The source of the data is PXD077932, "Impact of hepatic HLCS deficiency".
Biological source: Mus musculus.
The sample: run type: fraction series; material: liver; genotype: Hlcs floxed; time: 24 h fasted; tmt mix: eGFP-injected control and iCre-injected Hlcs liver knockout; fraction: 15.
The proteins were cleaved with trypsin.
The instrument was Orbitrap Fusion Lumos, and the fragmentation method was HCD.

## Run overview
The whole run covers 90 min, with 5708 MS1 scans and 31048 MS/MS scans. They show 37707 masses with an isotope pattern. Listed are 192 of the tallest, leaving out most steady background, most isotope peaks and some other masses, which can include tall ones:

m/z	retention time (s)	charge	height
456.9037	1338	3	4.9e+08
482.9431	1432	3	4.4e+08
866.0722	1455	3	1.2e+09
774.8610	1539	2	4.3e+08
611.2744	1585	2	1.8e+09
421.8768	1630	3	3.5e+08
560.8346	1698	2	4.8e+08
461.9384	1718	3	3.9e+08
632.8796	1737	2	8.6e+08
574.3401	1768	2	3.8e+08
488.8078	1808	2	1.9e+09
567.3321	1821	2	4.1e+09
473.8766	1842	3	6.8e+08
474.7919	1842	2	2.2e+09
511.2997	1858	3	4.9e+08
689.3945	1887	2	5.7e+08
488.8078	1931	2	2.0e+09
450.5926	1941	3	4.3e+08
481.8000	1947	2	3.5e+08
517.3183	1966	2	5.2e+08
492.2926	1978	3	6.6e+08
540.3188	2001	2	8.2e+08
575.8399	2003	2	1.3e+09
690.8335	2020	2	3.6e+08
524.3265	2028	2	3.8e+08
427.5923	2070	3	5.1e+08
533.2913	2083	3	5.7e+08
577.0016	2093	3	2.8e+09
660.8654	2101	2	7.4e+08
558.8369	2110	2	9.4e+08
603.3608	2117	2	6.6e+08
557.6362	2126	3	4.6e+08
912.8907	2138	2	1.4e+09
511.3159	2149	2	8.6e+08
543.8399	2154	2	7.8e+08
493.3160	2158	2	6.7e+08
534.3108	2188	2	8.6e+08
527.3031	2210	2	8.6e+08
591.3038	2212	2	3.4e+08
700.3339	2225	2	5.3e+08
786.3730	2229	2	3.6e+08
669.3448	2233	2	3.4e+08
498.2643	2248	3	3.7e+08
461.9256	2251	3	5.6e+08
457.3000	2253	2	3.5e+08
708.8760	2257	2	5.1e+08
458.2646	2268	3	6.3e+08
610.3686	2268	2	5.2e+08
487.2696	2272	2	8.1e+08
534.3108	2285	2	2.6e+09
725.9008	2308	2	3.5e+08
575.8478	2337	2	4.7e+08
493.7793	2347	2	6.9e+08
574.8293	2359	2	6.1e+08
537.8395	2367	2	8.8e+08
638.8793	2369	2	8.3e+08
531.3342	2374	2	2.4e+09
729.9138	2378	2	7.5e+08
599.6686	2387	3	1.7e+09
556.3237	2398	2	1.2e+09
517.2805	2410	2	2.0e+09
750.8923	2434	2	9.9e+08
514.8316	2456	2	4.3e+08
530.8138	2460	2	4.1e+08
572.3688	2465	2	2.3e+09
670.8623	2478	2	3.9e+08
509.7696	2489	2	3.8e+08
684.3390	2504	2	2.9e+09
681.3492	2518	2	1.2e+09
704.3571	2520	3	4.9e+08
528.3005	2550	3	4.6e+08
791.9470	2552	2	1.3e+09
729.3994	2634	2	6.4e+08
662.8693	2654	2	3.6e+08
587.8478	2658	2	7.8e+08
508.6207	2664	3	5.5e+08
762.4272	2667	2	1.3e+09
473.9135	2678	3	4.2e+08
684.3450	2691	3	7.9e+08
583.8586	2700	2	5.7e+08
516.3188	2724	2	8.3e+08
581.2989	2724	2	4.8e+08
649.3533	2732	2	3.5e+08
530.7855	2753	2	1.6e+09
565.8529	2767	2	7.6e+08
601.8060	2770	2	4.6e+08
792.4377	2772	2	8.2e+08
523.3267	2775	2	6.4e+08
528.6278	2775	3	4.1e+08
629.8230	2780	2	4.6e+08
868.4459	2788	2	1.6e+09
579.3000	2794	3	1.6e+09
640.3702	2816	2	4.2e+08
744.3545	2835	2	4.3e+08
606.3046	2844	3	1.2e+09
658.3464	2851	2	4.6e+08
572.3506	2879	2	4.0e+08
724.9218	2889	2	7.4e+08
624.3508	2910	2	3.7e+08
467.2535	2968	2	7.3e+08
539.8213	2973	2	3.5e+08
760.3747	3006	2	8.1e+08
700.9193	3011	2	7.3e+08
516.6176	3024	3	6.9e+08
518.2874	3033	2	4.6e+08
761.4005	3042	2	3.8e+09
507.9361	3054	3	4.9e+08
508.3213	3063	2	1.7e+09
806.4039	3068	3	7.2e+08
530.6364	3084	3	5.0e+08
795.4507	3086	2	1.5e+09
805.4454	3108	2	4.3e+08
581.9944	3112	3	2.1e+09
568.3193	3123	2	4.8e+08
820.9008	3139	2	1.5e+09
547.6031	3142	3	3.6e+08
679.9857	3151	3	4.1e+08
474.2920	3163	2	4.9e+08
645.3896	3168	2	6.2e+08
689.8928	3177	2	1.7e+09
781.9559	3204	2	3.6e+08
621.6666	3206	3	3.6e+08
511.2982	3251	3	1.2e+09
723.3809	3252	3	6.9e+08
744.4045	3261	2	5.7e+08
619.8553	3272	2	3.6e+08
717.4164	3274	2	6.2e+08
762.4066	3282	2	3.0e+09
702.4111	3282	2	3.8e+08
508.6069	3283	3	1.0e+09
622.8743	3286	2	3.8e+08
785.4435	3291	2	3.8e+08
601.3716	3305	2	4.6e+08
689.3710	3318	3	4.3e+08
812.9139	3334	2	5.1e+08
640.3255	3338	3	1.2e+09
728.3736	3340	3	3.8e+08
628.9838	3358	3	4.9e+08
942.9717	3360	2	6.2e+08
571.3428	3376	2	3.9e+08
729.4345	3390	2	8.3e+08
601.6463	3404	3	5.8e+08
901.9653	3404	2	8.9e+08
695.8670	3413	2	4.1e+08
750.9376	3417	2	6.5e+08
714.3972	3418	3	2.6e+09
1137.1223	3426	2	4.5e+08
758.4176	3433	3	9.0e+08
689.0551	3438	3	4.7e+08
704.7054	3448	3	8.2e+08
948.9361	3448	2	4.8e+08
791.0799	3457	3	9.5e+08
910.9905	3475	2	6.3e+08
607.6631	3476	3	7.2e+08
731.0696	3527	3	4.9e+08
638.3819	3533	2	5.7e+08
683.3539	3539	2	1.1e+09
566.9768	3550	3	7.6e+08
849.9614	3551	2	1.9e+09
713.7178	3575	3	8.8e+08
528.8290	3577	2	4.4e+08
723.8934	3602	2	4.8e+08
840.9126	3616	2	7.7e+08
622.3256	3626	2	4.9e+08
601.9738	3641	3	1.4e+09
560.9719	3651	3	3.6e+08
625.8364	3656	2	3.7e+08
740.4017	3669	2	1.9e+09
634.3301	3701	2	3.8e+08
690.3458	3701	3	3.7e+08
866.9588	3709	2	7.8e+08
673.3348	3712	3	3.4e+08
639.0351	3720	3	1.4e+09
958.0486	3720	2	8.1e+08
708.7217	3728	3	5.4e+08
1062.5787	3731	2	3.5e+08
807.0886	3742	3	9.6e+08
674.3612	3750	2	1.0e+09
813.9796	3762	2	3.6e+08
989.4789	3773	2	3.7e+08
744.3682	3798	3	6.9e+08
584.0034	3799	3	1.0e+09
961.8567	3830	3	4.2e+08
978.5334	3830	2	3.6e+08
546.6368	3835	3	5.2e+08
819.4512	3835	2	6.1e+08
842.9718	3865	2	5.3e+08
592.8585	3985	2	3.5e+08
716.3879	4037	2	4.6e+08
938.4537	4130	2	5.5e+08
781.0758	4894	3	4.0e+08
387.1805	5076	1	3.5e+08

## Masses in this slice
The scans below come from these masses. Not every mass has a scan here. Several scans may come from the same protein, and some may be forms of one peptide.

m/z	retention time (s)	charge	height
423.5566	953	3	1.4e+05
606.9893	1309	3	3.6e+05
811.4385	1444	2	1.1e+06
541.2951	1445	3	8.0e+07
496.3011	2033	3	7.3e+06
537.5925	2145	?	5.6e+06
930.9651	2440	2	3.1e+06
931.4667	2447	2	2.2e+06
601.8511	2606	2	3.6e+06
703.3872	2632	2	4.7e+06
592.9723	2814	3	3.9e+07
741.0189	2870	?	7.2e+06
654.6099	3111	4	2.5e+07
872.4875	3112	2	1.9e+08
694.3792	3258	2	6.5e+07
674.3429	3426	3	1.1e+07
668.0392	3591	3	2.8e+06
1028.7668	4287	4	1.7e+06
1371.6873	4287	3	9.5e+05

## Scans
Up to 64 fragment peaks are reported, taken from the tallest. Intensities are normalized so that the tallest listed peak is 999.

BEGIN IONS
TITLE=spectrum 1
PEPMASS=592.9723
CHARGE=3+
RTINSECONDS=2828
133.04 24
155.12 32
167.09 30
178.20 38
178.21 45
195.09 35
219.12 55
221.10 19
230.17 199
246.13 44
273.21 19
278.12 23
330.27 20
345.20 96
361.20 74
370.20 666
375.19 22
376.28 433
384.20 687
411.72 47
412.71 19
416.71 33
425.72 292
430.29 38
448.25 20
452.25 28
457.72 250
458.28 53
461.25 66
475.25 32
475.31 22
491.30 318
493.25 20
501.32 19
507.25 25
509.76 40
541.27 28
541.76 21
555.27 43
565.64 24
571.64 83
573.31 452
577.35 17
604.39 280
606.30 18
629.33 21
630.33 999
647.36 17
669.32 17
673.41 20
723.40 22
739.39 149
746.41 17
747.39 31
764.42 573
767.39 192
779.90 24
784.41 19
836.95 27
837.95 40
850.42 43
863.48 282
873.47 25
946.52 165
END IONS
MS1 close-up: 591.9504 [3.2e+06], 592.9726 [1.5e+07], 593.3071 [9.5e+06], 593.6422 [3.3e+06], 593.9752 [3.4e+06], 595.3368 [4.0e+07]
Rank 1: (+229.16)-DIDGHM(+15.99)VC(+57.02)LDK(+229.16) (very strong)
From: Phospholipid hydroperoxide glutathione peroxidase GPX4 (Gpx4, O70325)
Ions assigned: 133.04: immonium C(cam) | 167.09: int. GH-CO | 195.09: int. GH | 230.17: tag ion | 345.20: b1 | 375.19: b5-H2O++ | 376.28: y1 | 384.20: b5++ | 430.29: a2 | 457.72: b6++ | 458.28: b2 | 491.30: y2 | 507.25: b7++ | 571.64: p-CH4SO+++ | 573.31: b3 | 604.39: y3 | 630.33: b4 | 739.39: a5 | 746.41: y4-H2O | 747.39: y4-NH3 | 764.42: y4 | 767.39: b5 | 850.42: b6-CH4SO | 863.48: y5 | 946.52: y6-CH4SO

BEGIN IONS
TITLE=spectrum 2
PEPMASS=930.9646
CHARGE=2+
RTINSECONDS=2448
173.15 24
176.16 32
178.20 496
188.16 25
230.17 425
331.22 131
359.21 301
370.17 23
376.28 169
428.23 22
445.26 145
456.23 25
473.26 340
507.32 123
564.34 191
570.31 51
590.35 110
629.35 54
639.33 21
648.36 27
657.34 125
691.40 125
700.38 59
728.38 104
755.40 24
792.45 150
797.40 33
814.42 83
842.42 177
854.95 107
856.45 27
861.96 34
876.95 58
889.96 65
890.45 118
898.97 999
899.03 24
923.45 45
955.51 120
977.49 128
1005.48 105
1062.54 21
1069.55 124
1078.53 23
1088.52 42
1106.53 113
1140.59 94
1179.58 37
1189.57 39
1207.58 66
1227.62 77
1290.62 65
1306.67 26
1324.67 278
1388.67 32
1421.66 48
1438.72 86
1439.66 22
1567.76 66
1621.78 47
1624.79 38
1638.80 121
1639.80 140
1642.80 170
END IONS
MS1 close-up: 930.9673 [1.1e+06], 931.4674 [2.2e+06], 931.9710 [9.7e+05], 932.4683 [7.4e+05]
Rank 1: (+229.16)-ENPSANYTTM(+15.99)MK(+229.16) (very strong)
From: Sulfotransferase 1 family member D1 (Sult1d1, Q3UZZ6)
Ions assigned: 230.17: tag ion | 331.22: a1 | 359.21: b1 | 370.17: int. NPSA | 376.28: y1 | 445.26: a2 | 456.23: b2-NH3 | 473.26: b2 | 507.32: y2 | 570.31: b3 | 590.35: y3-CH4SO | 629.35: a4 | 639.33: b4-H2O | 657.34: b4 | 691.40: y4-CH4SO | 700.38: a5 | 728.38: b5 | 755.40: y4 | 792.45: y5-CH4SO | 814.42: a6 | 842.42: b6 | 856.45: y5 | 898.97: p-CH4SO++ | 955.51: y6-CH4SO | 977.49: a7 | 1005.48: b7 | 1069.55: y7-CH4SO | 1078.53: a8 | 1088.52: b8-H2O | 1106.53: b8 | 1140.59: y8-CH4SO | 1179.58: a9 | 1189.57: b9-H2O | 1207.58: b9 | 1227.62: y9-CH4SO | 1290.62: b10-CH4SO | 1324.67: y10-CH4SO | 1388.67: y10 | 1421.66: b11-CH4SO | 1438.72: y11-CH4SO

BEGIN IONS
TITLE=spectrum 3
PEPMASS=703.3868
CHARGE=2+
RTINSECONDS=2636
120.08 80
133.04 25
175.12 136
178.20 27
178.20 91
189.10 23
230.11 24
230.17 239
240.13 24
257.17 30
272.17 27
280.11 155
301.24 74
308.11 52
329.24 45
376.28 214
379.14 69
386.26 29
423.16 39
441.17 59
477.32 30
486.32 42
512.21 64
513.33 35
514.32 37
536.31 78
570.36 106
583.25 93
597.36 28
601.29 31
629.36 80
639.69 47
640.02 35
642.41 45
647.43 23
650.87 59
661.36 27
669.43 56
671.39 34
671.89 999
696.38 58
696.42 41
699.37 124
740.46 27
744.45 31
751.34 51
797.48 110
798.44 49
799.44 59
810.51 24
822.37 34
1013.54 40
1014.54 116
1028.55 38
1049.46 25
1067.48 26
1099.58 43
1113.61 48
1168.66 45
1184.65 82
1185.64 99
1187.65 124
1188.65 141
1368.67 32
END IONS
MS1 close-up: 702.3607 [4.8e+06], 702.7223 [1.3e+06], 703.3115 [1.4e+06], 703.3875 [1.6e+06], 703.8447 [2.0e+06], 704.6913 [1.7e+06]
Rank 1: (+229.16)-VGQM(+15.99)VISGVDR (strong)
From: Perilipin-3 (Plin3, Q9DBG5)
Ions assigned: 175.12: y1 | 230.17: tag ion | 301.24: a1 | 329.24: b1 | 386.26: b2 | 486.32: a3 | 514.32: b3 | 597.36: b4-CH4SO | 661.36: b4 | 671.39: p-CH4SO++ | 696.42: b5-CH4SO | 1013.54: y10-CH4SO

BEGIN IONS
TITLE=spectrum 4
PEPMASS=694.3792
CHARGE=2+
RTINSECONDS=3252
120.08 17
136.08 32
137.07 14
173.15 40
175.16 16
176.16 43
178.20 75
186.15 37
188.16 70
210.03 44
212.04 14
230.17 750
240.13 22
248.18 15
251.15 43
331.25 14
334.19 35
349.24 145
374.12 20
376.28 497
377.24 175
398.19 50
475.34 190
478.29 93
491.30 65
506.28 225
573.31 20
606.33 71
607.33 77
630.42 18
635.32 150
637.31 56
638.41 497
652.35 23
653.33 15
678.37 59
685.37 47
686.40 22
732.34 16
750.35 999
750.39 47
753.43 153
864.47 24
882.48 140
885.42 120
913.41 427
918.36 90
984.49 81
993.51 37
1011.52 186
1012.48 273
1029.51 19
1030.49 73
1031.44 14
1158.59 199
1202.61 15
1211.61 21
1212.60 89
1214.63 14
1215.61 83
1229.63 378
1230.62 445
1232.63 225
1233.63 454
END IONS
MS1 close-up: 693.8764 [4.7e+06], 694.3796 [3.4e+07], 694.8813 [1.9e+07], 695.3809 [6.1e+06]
Rank 1: (+229.16)-FEEDYVK(+229.16) (very strong)
From: Sulfotransferase 1 family member D1 (Sult1d1, Q3UZZ6)
Ions assigned: 120.08: immonium F | 136.08: immonium Y | 230.17: tag ion | 349.24: a1 | 374.12: int. EED | 376.28: y1 | 377.24: b1 | 475.34: y2 | 478.29: a2 | 506.28: b2 | 607.33: a3 | 635.32: b3 | 638.41: y3 | 685.37: p-H2O++ | 732.34: b4-H2O | 750.35: b4 | 753.43: y4 | 864.47: y5-H2O | 882.48: y5 | 885.42: a5 | 913.41: b5 | 984.49: a6 | 993.51: y6-H2O | 1011.52: y6 | 1012.48: b6

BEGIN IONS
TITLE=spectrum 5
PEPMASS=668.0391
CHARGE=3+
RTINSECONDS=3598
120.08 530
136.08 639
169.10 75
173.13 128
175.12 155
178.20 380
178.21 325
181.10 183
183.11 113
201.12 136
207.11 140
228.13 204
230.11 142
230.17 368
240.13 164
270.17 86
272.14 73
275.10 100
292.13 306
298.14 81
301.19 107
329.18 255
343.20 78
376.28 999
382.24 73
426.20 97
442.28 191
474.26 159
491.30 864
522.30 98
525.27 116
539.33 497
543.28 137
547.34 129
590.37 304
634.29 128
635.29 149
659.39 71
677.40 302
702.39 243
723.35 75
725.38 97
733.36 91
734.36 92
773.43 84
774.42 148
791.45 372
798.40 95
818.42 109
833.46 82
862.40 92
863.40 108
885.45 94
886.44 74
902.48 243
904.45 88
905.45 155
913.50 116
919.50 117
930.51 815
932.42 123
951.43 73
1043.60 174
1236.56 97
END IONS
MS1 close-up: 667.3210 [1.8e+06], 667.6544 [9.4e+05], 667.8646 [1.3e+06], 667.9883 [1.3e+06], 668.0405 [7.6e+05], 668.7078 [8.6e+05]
Rank 1: VTGAVDVTLGAVQNSVDK(+229.16) (very strong)
From: Perilipin-3 (Plin3, Q9DBG5)
Ions assigned: 173.13: a2 | 183.11: b2-H2O | 201.12: b2 | 228.13: int. GAV | 230.11: int. TGA | 230.17: tag ion | 240.13: b3-H2O | 301.19: a4 | 329.18: b4 | 343.20: int. TLGA | 376.28: y1 | 491.30: y2 | 525.27: b6-H2O | 543.28: b6 | 590.37: y3 | 659.39: y4-H2O | 677.40: y4 | 725.38: b8-H2O | 773.43: y5-H2O | 774.42: y5-NH3 | 791.45: y5 | 902.48: y6-NH3 | 913.50: b10 | 919.50: y6

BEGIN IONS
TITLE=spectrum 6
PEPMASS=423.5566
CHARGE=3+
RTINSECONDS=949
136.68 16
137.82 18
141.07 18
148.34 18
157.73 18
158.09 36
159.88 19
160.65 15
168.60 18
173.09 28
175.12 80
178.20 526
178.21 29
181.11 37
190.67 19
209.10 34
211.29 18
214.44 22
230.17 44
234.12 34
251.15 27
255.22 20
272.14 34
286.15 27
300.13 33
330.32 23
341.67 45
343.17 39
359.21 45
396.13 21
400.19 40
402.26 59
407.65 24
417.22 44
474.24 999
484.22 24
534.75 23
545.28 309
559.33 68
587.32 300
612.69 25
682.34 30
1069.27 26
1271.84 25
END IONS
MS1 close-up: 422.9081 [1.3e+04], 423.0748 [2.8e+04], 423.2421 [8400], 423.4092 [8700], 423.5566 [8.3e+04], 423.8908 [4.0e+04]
Rank 1: (+229.16)-EDIHAGGGGAR (very strong)
From: Heterogeneous nuclear ribonucleoprotein A0 (Hnrnpa0, Q9CX86)
Ions assigned: 158.09: y1-NH3 | 175.12: y1 | 181.11: int. HA-CO | 209.10: int. HA | 230.17: tag ion | 251.15: int. IH | 286.15: y3-NH3 | 341.67: y8++ | 343.17: y4-NH3 | 359.21: b1 | 400.19: y5-NH3 | 417.22: y5 | 474.24: b2 | 545.28: y7 | 559.33: a3 | 587.32: b3 | 682.34: y8

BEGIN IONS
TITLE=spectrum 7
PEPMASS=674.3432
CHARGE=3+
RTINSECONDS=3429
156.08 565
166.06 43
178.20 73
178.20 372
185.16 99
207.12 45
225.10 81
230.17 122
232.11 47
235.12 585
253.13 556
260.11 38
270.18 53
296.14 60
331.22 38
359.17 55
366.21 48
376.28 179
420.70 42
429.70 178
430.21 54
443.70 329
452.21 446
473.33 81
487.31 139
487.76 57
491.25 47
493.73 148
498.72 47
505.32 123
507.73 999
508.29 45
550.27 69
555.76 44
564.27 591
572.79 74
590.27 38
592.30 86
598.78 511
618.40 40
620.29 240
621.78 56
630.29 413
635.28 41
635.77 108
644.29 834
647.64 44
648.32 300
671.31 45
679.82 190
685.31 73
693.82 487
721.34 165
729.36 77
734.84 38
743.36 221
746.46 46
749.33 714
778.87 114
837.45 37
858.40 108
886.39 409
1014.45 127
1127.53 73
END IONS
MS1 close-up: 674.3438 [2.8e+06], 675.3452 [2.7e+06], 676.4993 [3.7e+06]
Rank 1: (+229.16)-TC(+57.02)EEHQLC(+57.02)VVAVLPH (very strong)
From: Protein disulfide-isomerase A6 (Pdia6, Q922R8)
Ions assigned: 156.08: y1 | 230.17: tag ion | 232.11: int. C(+57.02)V-CO | 235.12: y2-H2O | 253.13: y2 | 260.11: int. C(+57.02)V | 270.18: int. VVA | 331.22: b1 | 359.17: int. C(+57.02)VV | 366.21: y3 | 430.21: int. C(+57.02)VVA | 443.70: b5++ | 491.25: b2 | 498.72: b6-H2O++ | 507.73: b6++ | 555.76: b7-NH3++ | 564.27: b7++ | 592.30: a3 | 620.29: b3 | 635.28: b8-H2O++ | 635.77: b8-NH3++ | 644.29: b8++ | 685.31: b9-NH3++ | 693.82: b9++ | 721.34: a4 | 734.84: b10-NH3++ | 743.36: b10++ | 749.33: b4 | 778.87: b11++ | 858.40: a5 | 886.39: b5 | 1014.45: b6 | 1127.53: b7

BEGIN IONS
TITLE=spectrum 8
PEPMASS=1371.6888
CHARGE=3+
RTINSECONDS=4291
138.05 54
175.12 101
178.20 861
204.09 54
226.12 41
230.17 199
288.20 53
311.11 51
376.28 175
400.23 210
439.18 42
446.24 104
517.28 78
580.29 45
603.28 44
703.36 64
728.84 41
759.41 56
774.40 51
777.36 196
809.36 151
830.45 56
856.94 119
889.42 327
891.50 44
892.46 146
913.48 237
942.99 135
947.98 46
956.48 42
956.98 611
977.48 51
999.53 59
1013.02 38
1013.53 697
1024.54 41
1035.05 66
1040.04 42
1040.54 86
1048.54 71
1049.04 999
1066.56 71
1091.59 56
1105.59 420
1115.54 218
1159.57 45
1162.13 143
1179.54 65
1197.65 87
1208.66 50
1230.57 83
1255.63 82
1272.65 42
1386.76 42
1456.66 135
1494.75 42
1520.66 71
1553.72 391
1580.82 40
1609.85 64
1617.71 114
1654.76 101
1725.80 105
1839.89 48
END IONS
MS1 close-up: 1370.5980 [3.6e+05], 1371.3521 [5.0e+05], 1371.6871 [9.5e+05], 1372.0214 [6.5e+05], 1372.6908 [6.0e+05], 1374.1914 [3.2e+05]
Rank 1: (+229.16)-SEAWADNRLPLTEAELALIATPPEDSDM(+15.99)ASLQQQR at M+1 (very strong)
From: Perilipin-3 (Plin3, Q9DBG5)
Ions assigned: 175.12: y1 | 230.17: tag ion | 439.18: int. PPED | 446.24: b2 | 517.28: b3 | 580.29: b8++ | 703.36: b4 | 759.41: y6 | 774.40: b5 | 777.36: y14-CH4SO++ | 809.36: y14++ | 830.45: y7 | 856.94: b13++ | 889.42: b6 | 892.46: b14++ | 913.48: y8-CH4SO | 947.98: b15-H2O++ | 956.98: b15++ | 977.48: y8 | 1013.53: b16++ | 1040.04: b17-H2O++ | 1040.54: b17-NH3++ | 1049.04: b17++ | 1105.59: b18++ | 1115.54: y10-CH4SO | 1159.57: b8 | 1162.13: b19++ | 1179.54: y10 | 1197.65: b20++ | 1230.57: y11-CH4SO | 1255.63: b9-NH3 | 1272.65: b9 | 1456.66: y13-CH4SO | 1520.66: y13 | 1553.72: y14-CH4SO | 1617.71: y14 | 1654.76: y15-CH4SO | 1725.80: y16-CH4SO

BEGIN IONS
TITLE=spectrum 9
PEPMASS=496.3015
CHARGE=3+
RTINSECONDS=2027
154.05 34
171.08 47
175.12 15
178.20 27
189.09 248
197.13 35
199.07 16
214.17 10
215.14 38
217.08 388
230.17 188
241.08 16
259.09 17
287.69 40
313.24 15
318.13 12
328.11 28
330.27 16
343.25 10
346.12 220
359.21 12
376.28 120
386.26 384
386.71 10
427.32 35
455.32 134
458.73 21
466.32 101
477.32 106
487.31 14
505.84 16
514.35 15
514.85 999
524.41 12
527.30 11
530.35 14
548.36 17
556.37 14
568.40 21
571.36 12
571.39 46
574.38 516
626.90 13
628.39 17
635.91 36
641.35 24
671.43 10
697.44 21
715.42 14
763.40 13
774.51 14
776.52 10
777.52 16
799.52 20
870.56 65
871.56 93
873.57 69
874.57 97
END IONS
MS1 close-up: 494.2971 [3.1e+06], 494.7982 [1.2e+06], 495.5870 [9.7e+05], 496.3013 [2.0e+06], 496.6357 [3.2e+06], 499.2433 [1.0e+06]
Rank 1: SEEIPK(+229.16)PTK(+229.16) (very strong)
From: Pirin (Pir, Q9D711)
Ions assigned: 189.09: a2 | 199.07: b2-H2O | 217.08: b2 | 230.17: tag ion | 241.08: int. EE-H2O | 259.09: int. EE | 287.69: y3++ | 318.13: a3 | 328.11: b3-H2O | 346.12: b3 | 376.28: y1 | 427.32: int. PK(+229.16)-CO | 455.32: int. PK(+229.16) | 466.32: y4++ | 477.32: y2 | 505.84: y5-H2O++ | 514.85: y5++ | 556.37: y3-H2O | 568.40: int. IPK(+229.16) | 571.39: y6++ | 574.38: y3 | 626.90: y7-H2O++ | 635.91: y7++ | 697.44: int. EIPK(+229.16)

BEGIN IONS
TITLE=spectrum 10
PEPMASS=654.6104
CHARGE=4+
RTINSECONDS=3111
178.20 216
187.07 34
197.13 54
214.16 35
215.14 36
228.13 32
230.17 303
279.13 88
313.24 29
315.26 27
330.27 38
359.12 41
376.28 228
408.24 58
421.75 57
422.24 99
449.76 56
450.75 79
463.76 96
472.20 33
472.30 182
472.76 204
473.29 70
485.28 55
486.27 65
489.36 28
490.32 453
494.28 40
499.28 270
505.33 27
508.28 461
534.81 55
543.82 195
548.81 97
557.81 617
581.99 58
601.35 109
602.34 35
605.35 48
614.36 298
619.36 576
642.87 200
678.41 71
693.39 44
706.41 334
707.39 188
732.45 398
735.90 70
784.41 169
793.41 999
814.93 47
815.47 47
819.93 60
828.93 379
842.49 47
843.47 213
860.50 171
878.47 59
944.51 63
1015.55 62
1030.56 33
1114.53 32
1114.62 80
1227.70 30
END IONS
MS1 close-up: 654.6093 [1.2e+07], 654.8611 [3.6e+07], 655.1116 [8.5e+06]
Rank 1: (+229.16)-IEPHHTAVLGEGDAVQLENK(+229.16) (very strong)
From: Pirin (Pir, Q9D711)
Ions assigned: 187.07: int. GE | 228.13: int. VQ | 230.17: tag ion | 315.26: a1 | 359.12: int. GEGD | 376.28: y1 | 421.75: y5-H2O++ | 422.24: b5++ | 463.76: b6-H2O++ | 472.30: b2 | 472.76: b6++ | 473.29: y2-NH3 | 490.32: y2 | 499.28: b7-H2O++ | 508.28: b7++ | 548.81: b8-H2O++ | 557.81: b8++ | 601.35: y3-H2O | 602.34: y3-NH3 | 605.35: b9-H2O++ | 614.36: b9++ | 619.36: y3 | 642.87: b10++ | 678.41: a4 | 706.41: b4 | 707.39: b11++ | 732.45: y4 | 735.90: b12++ | 784.41: b13-H2O++ | 793.41: b13++ | 815.47: a5 | 819.93: b14-H2O++ | 828.93: b14++ | 842.49: y5-H2O | 843.47: b5 | 860.50: y5 | 878.47: b15++ | 944.51: b6 | 1015.55: b7 | 1114.62: b8 | 1227.70: b9

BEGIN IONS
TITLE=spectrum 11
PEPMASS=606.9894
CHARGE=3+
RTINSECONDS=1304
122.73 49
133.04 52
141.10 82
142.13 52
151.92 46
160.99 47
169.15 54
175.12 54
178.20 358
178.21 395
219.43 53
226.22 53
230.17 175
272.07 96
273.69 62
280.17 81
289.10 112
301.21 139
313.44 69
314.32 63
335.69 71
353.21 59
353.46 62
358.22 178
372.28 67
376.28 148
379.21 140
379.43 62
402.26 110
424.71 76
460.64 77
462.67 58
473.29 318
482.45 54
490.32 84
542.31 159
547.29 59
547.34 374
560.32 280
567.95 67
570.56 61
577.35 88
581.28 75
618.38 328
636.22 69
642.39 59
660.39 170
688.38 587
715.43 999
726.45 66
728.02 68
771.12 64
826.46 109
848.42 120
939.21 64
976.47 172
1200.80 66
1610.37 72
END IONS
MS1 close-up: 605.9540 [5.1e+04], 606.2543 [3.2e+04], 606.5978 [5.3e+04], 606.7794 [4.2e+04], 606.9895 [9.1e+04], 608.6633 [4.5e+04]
Rank 1: (+229.16)-ATASQC(+57.02)QQPAGNK(+229.16) (very strong)
From: Adenylyl cyclase-associated protein 1 (Cap1, P40124)
Ions assigned: 133.04: immonium C(cam) | 230.17: tag ion | 289.10: int. QC(+57.02) | 301.21: b1 | 358.22: y5++ | 376.28: y1 | 402.26: b2 | 473.29: b3 | 490.32: y2 | 542.31: b4-H2O | 547.34: y3 | 560.32: b4 | 618.38: y4 | 660.39: a5 | 688.38: b5 | 715.43: y5 | 826.46: y6-NH3 | 848.42: b6 | 976.47: b7

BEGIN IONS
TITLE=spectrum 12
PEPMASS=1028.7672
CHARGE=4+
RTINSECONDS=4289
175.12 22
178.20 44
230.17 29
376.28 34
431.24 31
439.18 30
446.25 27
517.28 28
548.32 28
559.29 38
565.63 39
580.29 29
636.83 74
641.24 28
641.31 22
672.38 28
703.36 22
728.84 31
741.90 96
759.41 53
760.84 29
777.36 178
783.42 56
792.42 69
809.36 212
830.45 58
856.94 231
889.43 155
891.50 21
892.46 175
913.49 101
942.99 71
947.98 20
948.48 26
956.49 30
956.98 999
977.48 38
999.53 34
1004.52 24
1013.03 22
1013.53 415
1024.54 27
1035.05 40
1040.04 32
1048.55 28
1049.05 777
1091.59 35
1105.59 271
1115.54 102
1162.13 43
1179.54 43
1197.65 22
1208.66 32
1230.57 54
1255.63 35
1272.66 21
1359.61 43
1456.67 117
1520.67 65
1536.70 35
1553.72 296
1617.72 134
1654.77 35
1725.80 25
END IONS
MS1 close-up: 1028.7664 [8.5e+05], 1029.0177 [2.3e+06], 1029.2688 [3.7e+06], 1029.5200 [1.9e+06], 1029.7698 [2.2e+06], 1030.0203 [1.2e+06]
Rank 1: (+229.16)-SEAWADNRLPLTEAELALIATPPEDSDM(+15.99)ASLQQQR (very strong)
From: Perilipin-3 (Plin3, Q9DBG5)
Ions assigned: 175.12: y1 | 230.17: tag ion | 431.24: y3 | 439.18: int. PPED | 446.25: b2 | 517.28: b3 | 559.29: y4 | 580.29: b8++ | 636.83: b9++ | 641.24: int. PPEDSD | 641.31: int. PLTEAE | 672.38: y5 | 703.36: b4 | 728.84: y13-CH4SO++ | 741.90: b11++ | 759.41: y6 | 760.84: y13++ | 777.36: y14-CH4SO++ | 783.42: b12-H2O++ | 792.42: b12++ | 809.36: y14++ | 830.45: y7 | 856.94: b13++ | 889.43: b6 | 892.46: b14++ | 913.49: y8-CH4SO | 947.98: b15-H2O++ | 948.48: b15-NH3++ | 956.98: b15++ | 977.48: y8 | 1004.52: b16-H2O++ | 1013.53: b16++ | 1040.04: b17-H2O++ | 1049.05: b17++ | 1105.59: b18++ | 1115.54: y10-CH4SO | 1162.13: b19++ | 1179.54: y10 | 1197.65: b20++ | 1230.57: y11-CH4SO | 1255.63: b9-NH3 | 1272.66: b9 | 1359.61: y12-CH4SO | 1456.67: y13-CH4SO | 1520.67: y13 | 1553.72: y14-CH4SO | 1617.72: y14 | 1654.77: y15-CH4SO | 1725.80: y16-CH4SO

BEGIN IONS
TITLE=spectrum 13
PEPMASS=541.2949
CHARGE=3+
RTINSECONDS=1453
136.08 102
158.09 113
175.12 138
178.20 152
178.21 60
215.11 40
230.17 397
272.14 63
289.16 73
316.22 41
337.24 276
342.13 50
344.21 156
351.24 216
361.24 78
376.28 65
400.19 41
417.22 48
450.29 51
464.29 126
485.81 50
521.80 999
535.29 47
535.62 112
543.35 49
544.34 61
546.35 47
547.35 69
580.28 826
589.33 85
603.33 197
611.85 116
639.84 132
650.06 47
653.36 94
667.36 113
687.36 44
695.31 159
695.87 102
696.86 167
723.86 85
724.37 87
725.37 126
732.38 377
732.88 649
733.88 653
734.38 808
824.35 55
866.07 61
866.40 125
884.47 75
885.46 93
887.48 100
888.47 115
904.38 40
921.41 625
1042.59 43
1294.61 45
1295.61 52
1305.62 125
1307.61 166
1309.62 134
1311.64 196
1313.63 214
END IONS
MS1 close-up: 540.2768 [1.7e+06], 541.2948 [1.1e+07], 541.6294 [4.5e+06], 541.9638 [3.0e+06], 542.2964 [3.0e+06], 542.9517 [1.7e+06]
Rank 1: (+229.16)-NK(+229.16)PEDYQGGR (very strong)
From: Protein disulfide-isomerase A6 (Pdia6, Q922R8)
Ions assigned: 136.08: immonium Y | 158.09: y1-NH3 | 175.12: y1 | 215.11: y2-NH3 | 230.17: tag ion | 272.14: y3-NH3 | 289.16: y3 | 316.22: a1 | 342.13: int. PED | 344.21: b1 | 351.24: b2++ | 400.19: y4-NH3 | 417.22: y4 | 464.29: b4++ | 521.80: b5++ | 535.29: p-H2O+++ | 535.62: p-NH3+++ | 580.28: y5 | 603.33: b6++ | 639.84: y9++ | 667.36: b7++ | 687.36: b8-NH3++ | 695.31: y6 | 695.87: b8++ | 824.35: y7 | 904.38: y8-NH3 | 921.41: y8 | 1042.59: b5

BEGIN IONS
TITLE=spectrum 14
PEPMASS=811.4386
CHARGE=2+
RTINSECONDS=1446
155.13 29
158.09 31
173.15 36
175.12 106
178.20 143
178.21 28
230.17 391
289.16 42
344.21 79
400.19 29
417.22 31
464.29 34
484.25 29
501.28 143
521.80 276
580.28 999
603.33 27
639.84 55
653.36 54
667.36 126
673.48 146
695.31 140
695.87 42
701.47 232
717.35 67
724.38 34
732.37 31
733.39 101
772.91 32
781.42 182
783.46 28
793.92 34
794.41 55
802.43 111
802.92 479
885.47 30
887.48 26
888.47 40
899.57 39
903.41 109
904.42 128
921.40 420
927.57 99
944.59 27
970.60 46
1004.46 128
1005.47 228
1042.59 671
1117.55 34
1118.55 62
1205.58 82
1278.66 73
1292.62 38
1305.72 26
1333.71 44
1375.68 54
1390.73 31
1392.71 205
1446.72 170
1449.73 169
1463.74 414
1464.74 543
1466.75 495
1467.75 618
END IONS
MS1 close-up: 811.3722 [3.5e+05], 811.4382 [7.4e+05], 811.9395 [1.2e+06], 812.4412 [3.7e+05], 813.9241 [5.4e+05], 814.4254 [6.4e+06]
The same neutral mass as scan 13, at another charge and at about the same time. The peaks in common include that scan's b8++, y1, y3, y4, y5, y6, y8 and y9++.
Rank 1: (+229.16)-NK(+229.16)PEDYQGGR (very strong)
From: Protein disulfide-isomerase A6 (Pdia6, Q922R8)
Ions assigned: 158.09: y1-NH3 | 175.12: y1 | 230.17: tag ion | 289.16: y3 | 344.21: b1 | 400.19: y4-NH3 | 417.22: y4 | 521.80: b5++ | 580.28: y5 | 603.33: b6++ | 639.84: y9++ | 667.36: b7++ | 673.48: a2 | 695.31: y6 | 695.87: b8++ | 701.47: b2 | 724.38: b9++ | 802.43: p-H2O++ | 802.92: p-NH3++ | 899.57: a4 | 921.40: y8 | 927.57: b4 | 1042.59: b5 | 1278.66: y9 | 1305.72: a7 | 1333.71: b7 | 1390.73: b8

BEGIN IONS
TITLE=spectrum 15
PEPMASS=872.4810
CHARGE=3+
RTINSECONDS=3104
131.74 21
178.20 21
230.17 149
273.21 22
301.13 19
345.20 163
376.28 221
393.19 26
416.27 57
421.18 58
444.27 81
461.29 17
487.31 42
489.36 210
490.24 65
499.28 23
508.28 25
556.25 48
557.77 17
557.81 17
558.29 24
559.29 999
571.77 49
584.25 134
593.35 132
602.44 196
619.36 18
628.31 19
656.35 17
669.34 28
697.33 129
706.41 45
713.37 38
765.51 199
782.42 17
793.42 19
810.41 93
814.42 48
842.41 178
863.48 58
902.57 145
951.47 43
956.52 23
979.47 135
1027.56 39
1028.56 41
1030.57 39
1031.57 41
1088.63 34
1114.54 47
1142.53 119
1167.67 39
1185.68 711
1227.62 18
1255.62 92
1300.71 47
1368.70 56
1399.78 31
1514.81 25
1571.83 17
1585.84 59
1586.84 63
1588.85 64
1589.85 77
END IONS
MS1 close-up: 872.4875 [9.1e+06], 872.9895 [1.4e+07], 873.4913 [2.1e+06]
The same neutral mass as scan 10, at another charge and at about the same time. The peaks in common include scan 10's b4, b7++, b8++, b13++, y1 and y3.
Rank 1: (+229.16)-IEPHHTAVLGEGDAVQLENK(+229.16) (strong)
From: Pirin (Pir, Q9D711)
Ions assigned: 230.17: tag ion | 376.28: y1 | 499.28: b7-H2O++ | 508.28: b7++ | 557.81: b8++ | 619.36: y3 | 706.41: b4 | 793.42: b13++
Apparently also in the isolation window: (+229.16)-DVDPGEHYIIK(+229.16)/2 at m/z 872.49, with 444.27: b2 | 489.36: y2 | 559.29: b3 | 602.44: y3 | 656.35: b4 | 713.37: b5 | 765.51: y4 | 842.41: b6 | 902.57: y5 | 979.47: b7 | 1088.63: y7 | 1142.53: b8 | 1185.68: y8 | 1255.62: b9 | 1300.71: y9 | 1368.70: b10 | 1399.78: y10

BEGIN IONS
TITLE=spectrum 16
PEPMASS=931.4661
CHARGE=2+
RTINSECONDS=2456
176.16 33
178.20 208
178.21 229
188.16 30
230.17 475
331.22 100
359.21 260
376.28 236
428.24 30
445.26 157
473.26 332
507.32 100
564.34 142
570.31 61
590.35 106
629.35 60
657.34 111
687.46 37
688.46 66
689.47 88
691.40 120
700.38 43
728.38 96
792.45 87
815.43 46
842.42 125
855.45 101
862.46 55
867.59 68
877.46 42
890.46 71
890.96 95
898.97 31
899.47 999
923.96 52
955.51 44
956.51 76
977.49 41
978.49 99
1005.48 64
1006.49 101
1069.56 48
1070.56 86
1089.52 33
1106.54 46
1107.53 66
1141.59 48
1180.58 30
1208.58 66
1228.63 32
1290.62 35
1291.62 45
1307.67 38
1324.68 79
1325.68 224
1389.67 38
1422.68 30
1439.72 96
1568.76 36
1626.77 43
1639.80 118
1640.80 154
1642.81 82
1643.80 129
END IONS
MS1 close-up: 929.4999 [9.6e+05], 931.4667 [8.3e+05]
Rank 1: (+229.16)-ENPSANYTTM(+15.99)MK(+229.16) at M+1 (very strong)
From: Sulfotransferase 1 family member D1 (Sult1d1, Q3UZZ6)
Ions assigned: 230.17: tag ion | 331.22: a1 | 359.21: b1 | 376.28: y1 | 445.26: a2 | 473.26: b2 | 507.32: y2 | 570.31: b3 | 590.35: y3-CH4SO | 629.35: a4 | 657.34: b4 | 691.40: y4-CH4SO | 700.38: a5 | 728.38: b5 | 792.45: y5-CH4SO | 842.42: b6 | 898.97: p-CH4SO++ | 899.47: p-CH4SO++ isotope | 955.51: y6-CH4SO | 956.51: y6-CH4SO isotope | 977.49: a7 | 978.49: a7 isotope | 1005.48: b7 | 1006.49: b7 isotope | 1069.56: y7-CH4SO | 1070.56: y7-CH4SO isotope | 1106.54: b8 | 1107.53: b8 isotope | 1290.62: b10-CH4SO | 1291.62: y9 | 1324.68: y10-CH4SO | 1325.68: y10-CH4SO isotope

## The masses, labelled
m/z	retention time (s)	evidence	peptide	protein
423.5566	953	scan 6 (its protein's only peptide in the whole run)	(+229.16)-EDIHAGGGGAR	Hnrnpa0 (rests on one peptide)
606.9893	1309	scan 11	(+229.16)-ATASQC(+57.02)QQPAGNK(+229.16)	Cap1
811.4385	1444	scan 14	(+229.16)-NK(+229.16)PEDYQGGR	Pdia6
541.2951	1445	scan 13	(+229.16)-NK(+229.16)PEDYQGGR	Pdia6
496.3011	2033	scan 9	SEEIPK(+229.16)PTK(+229.16)	Pir
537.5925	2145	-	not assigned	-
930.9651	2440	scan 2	(+229.16)-ENPSANYTTM(+15.99)MK(+229.16)	Sult1d1
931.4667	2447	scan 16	(+229.16)-ENPSANYTTM(+15.99)MK(+229.16) at M+1	Sult1d1
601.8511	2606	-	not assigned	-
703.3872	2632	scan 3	(+229.16)-VGQM(+15.99)VISGVDR	Plin3
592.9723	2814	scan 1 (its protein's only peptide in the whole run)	(+229.16)-DIDGHM(+15.99)VC(+57.02)LDK(+229.16)	Gpx4 (rests on one peptide)
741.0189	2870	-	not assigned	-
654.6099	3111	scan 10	(+229.16)-IEPHHTAVLGEGDAVQLENK(+229.16)	Pir
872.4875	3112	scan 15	(+229.16)-IEPHHTAVLGEGDAVQLENK(+229.16)	Pir
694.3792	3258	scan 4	(+229.16)-FEEDYVK(+229.16)	Sult1d1
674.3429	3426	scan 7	(+229.16)-TC(+57.02)EEHQLC(+57.02)VVAVLPH	Pdia6
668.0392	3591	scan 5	VTGAVDVTLGAVQNSVDK(+229.16)	Plin3
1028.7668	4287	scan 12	(+229.16)-SEAWADNRLPLTEAELALIATPPEDSDM(+15.99)ASLQQQR	Plin3
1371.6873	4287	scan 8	(+229.16)-SEAWADNRLPLTEAELALIATPPEDSDM(+15.99)ASLQQQR at M+1	Plin3

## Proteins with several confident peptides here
- Scans 2, 4 and 16: 2 peptides of Sulfotransferase 1 family member D1 (Sult1d1, Q3UZZ6). These scans cover residues 234-245 and 276-282 of its 295 residues.
- Scans 3, 5, 8 and 12: 3 peptides of Perilipin-3 (Plin3, Q9DBG5). These scans cover residues 151-168, 185-195 and 200-234 of its 437 residues.
- Scans 7, 13 and 14: 2 peptides of Protein disulfide-isomerase A6 (Pdia6, Q922R8). These scans cover residues 109-118 and 290-304 of its 440 residues.
- Scans 9, 10 and 15: 2 peptides of Pirin (Pir, Q9D711). These scans cover residues 136-144 and 212-231 of its 290 residues.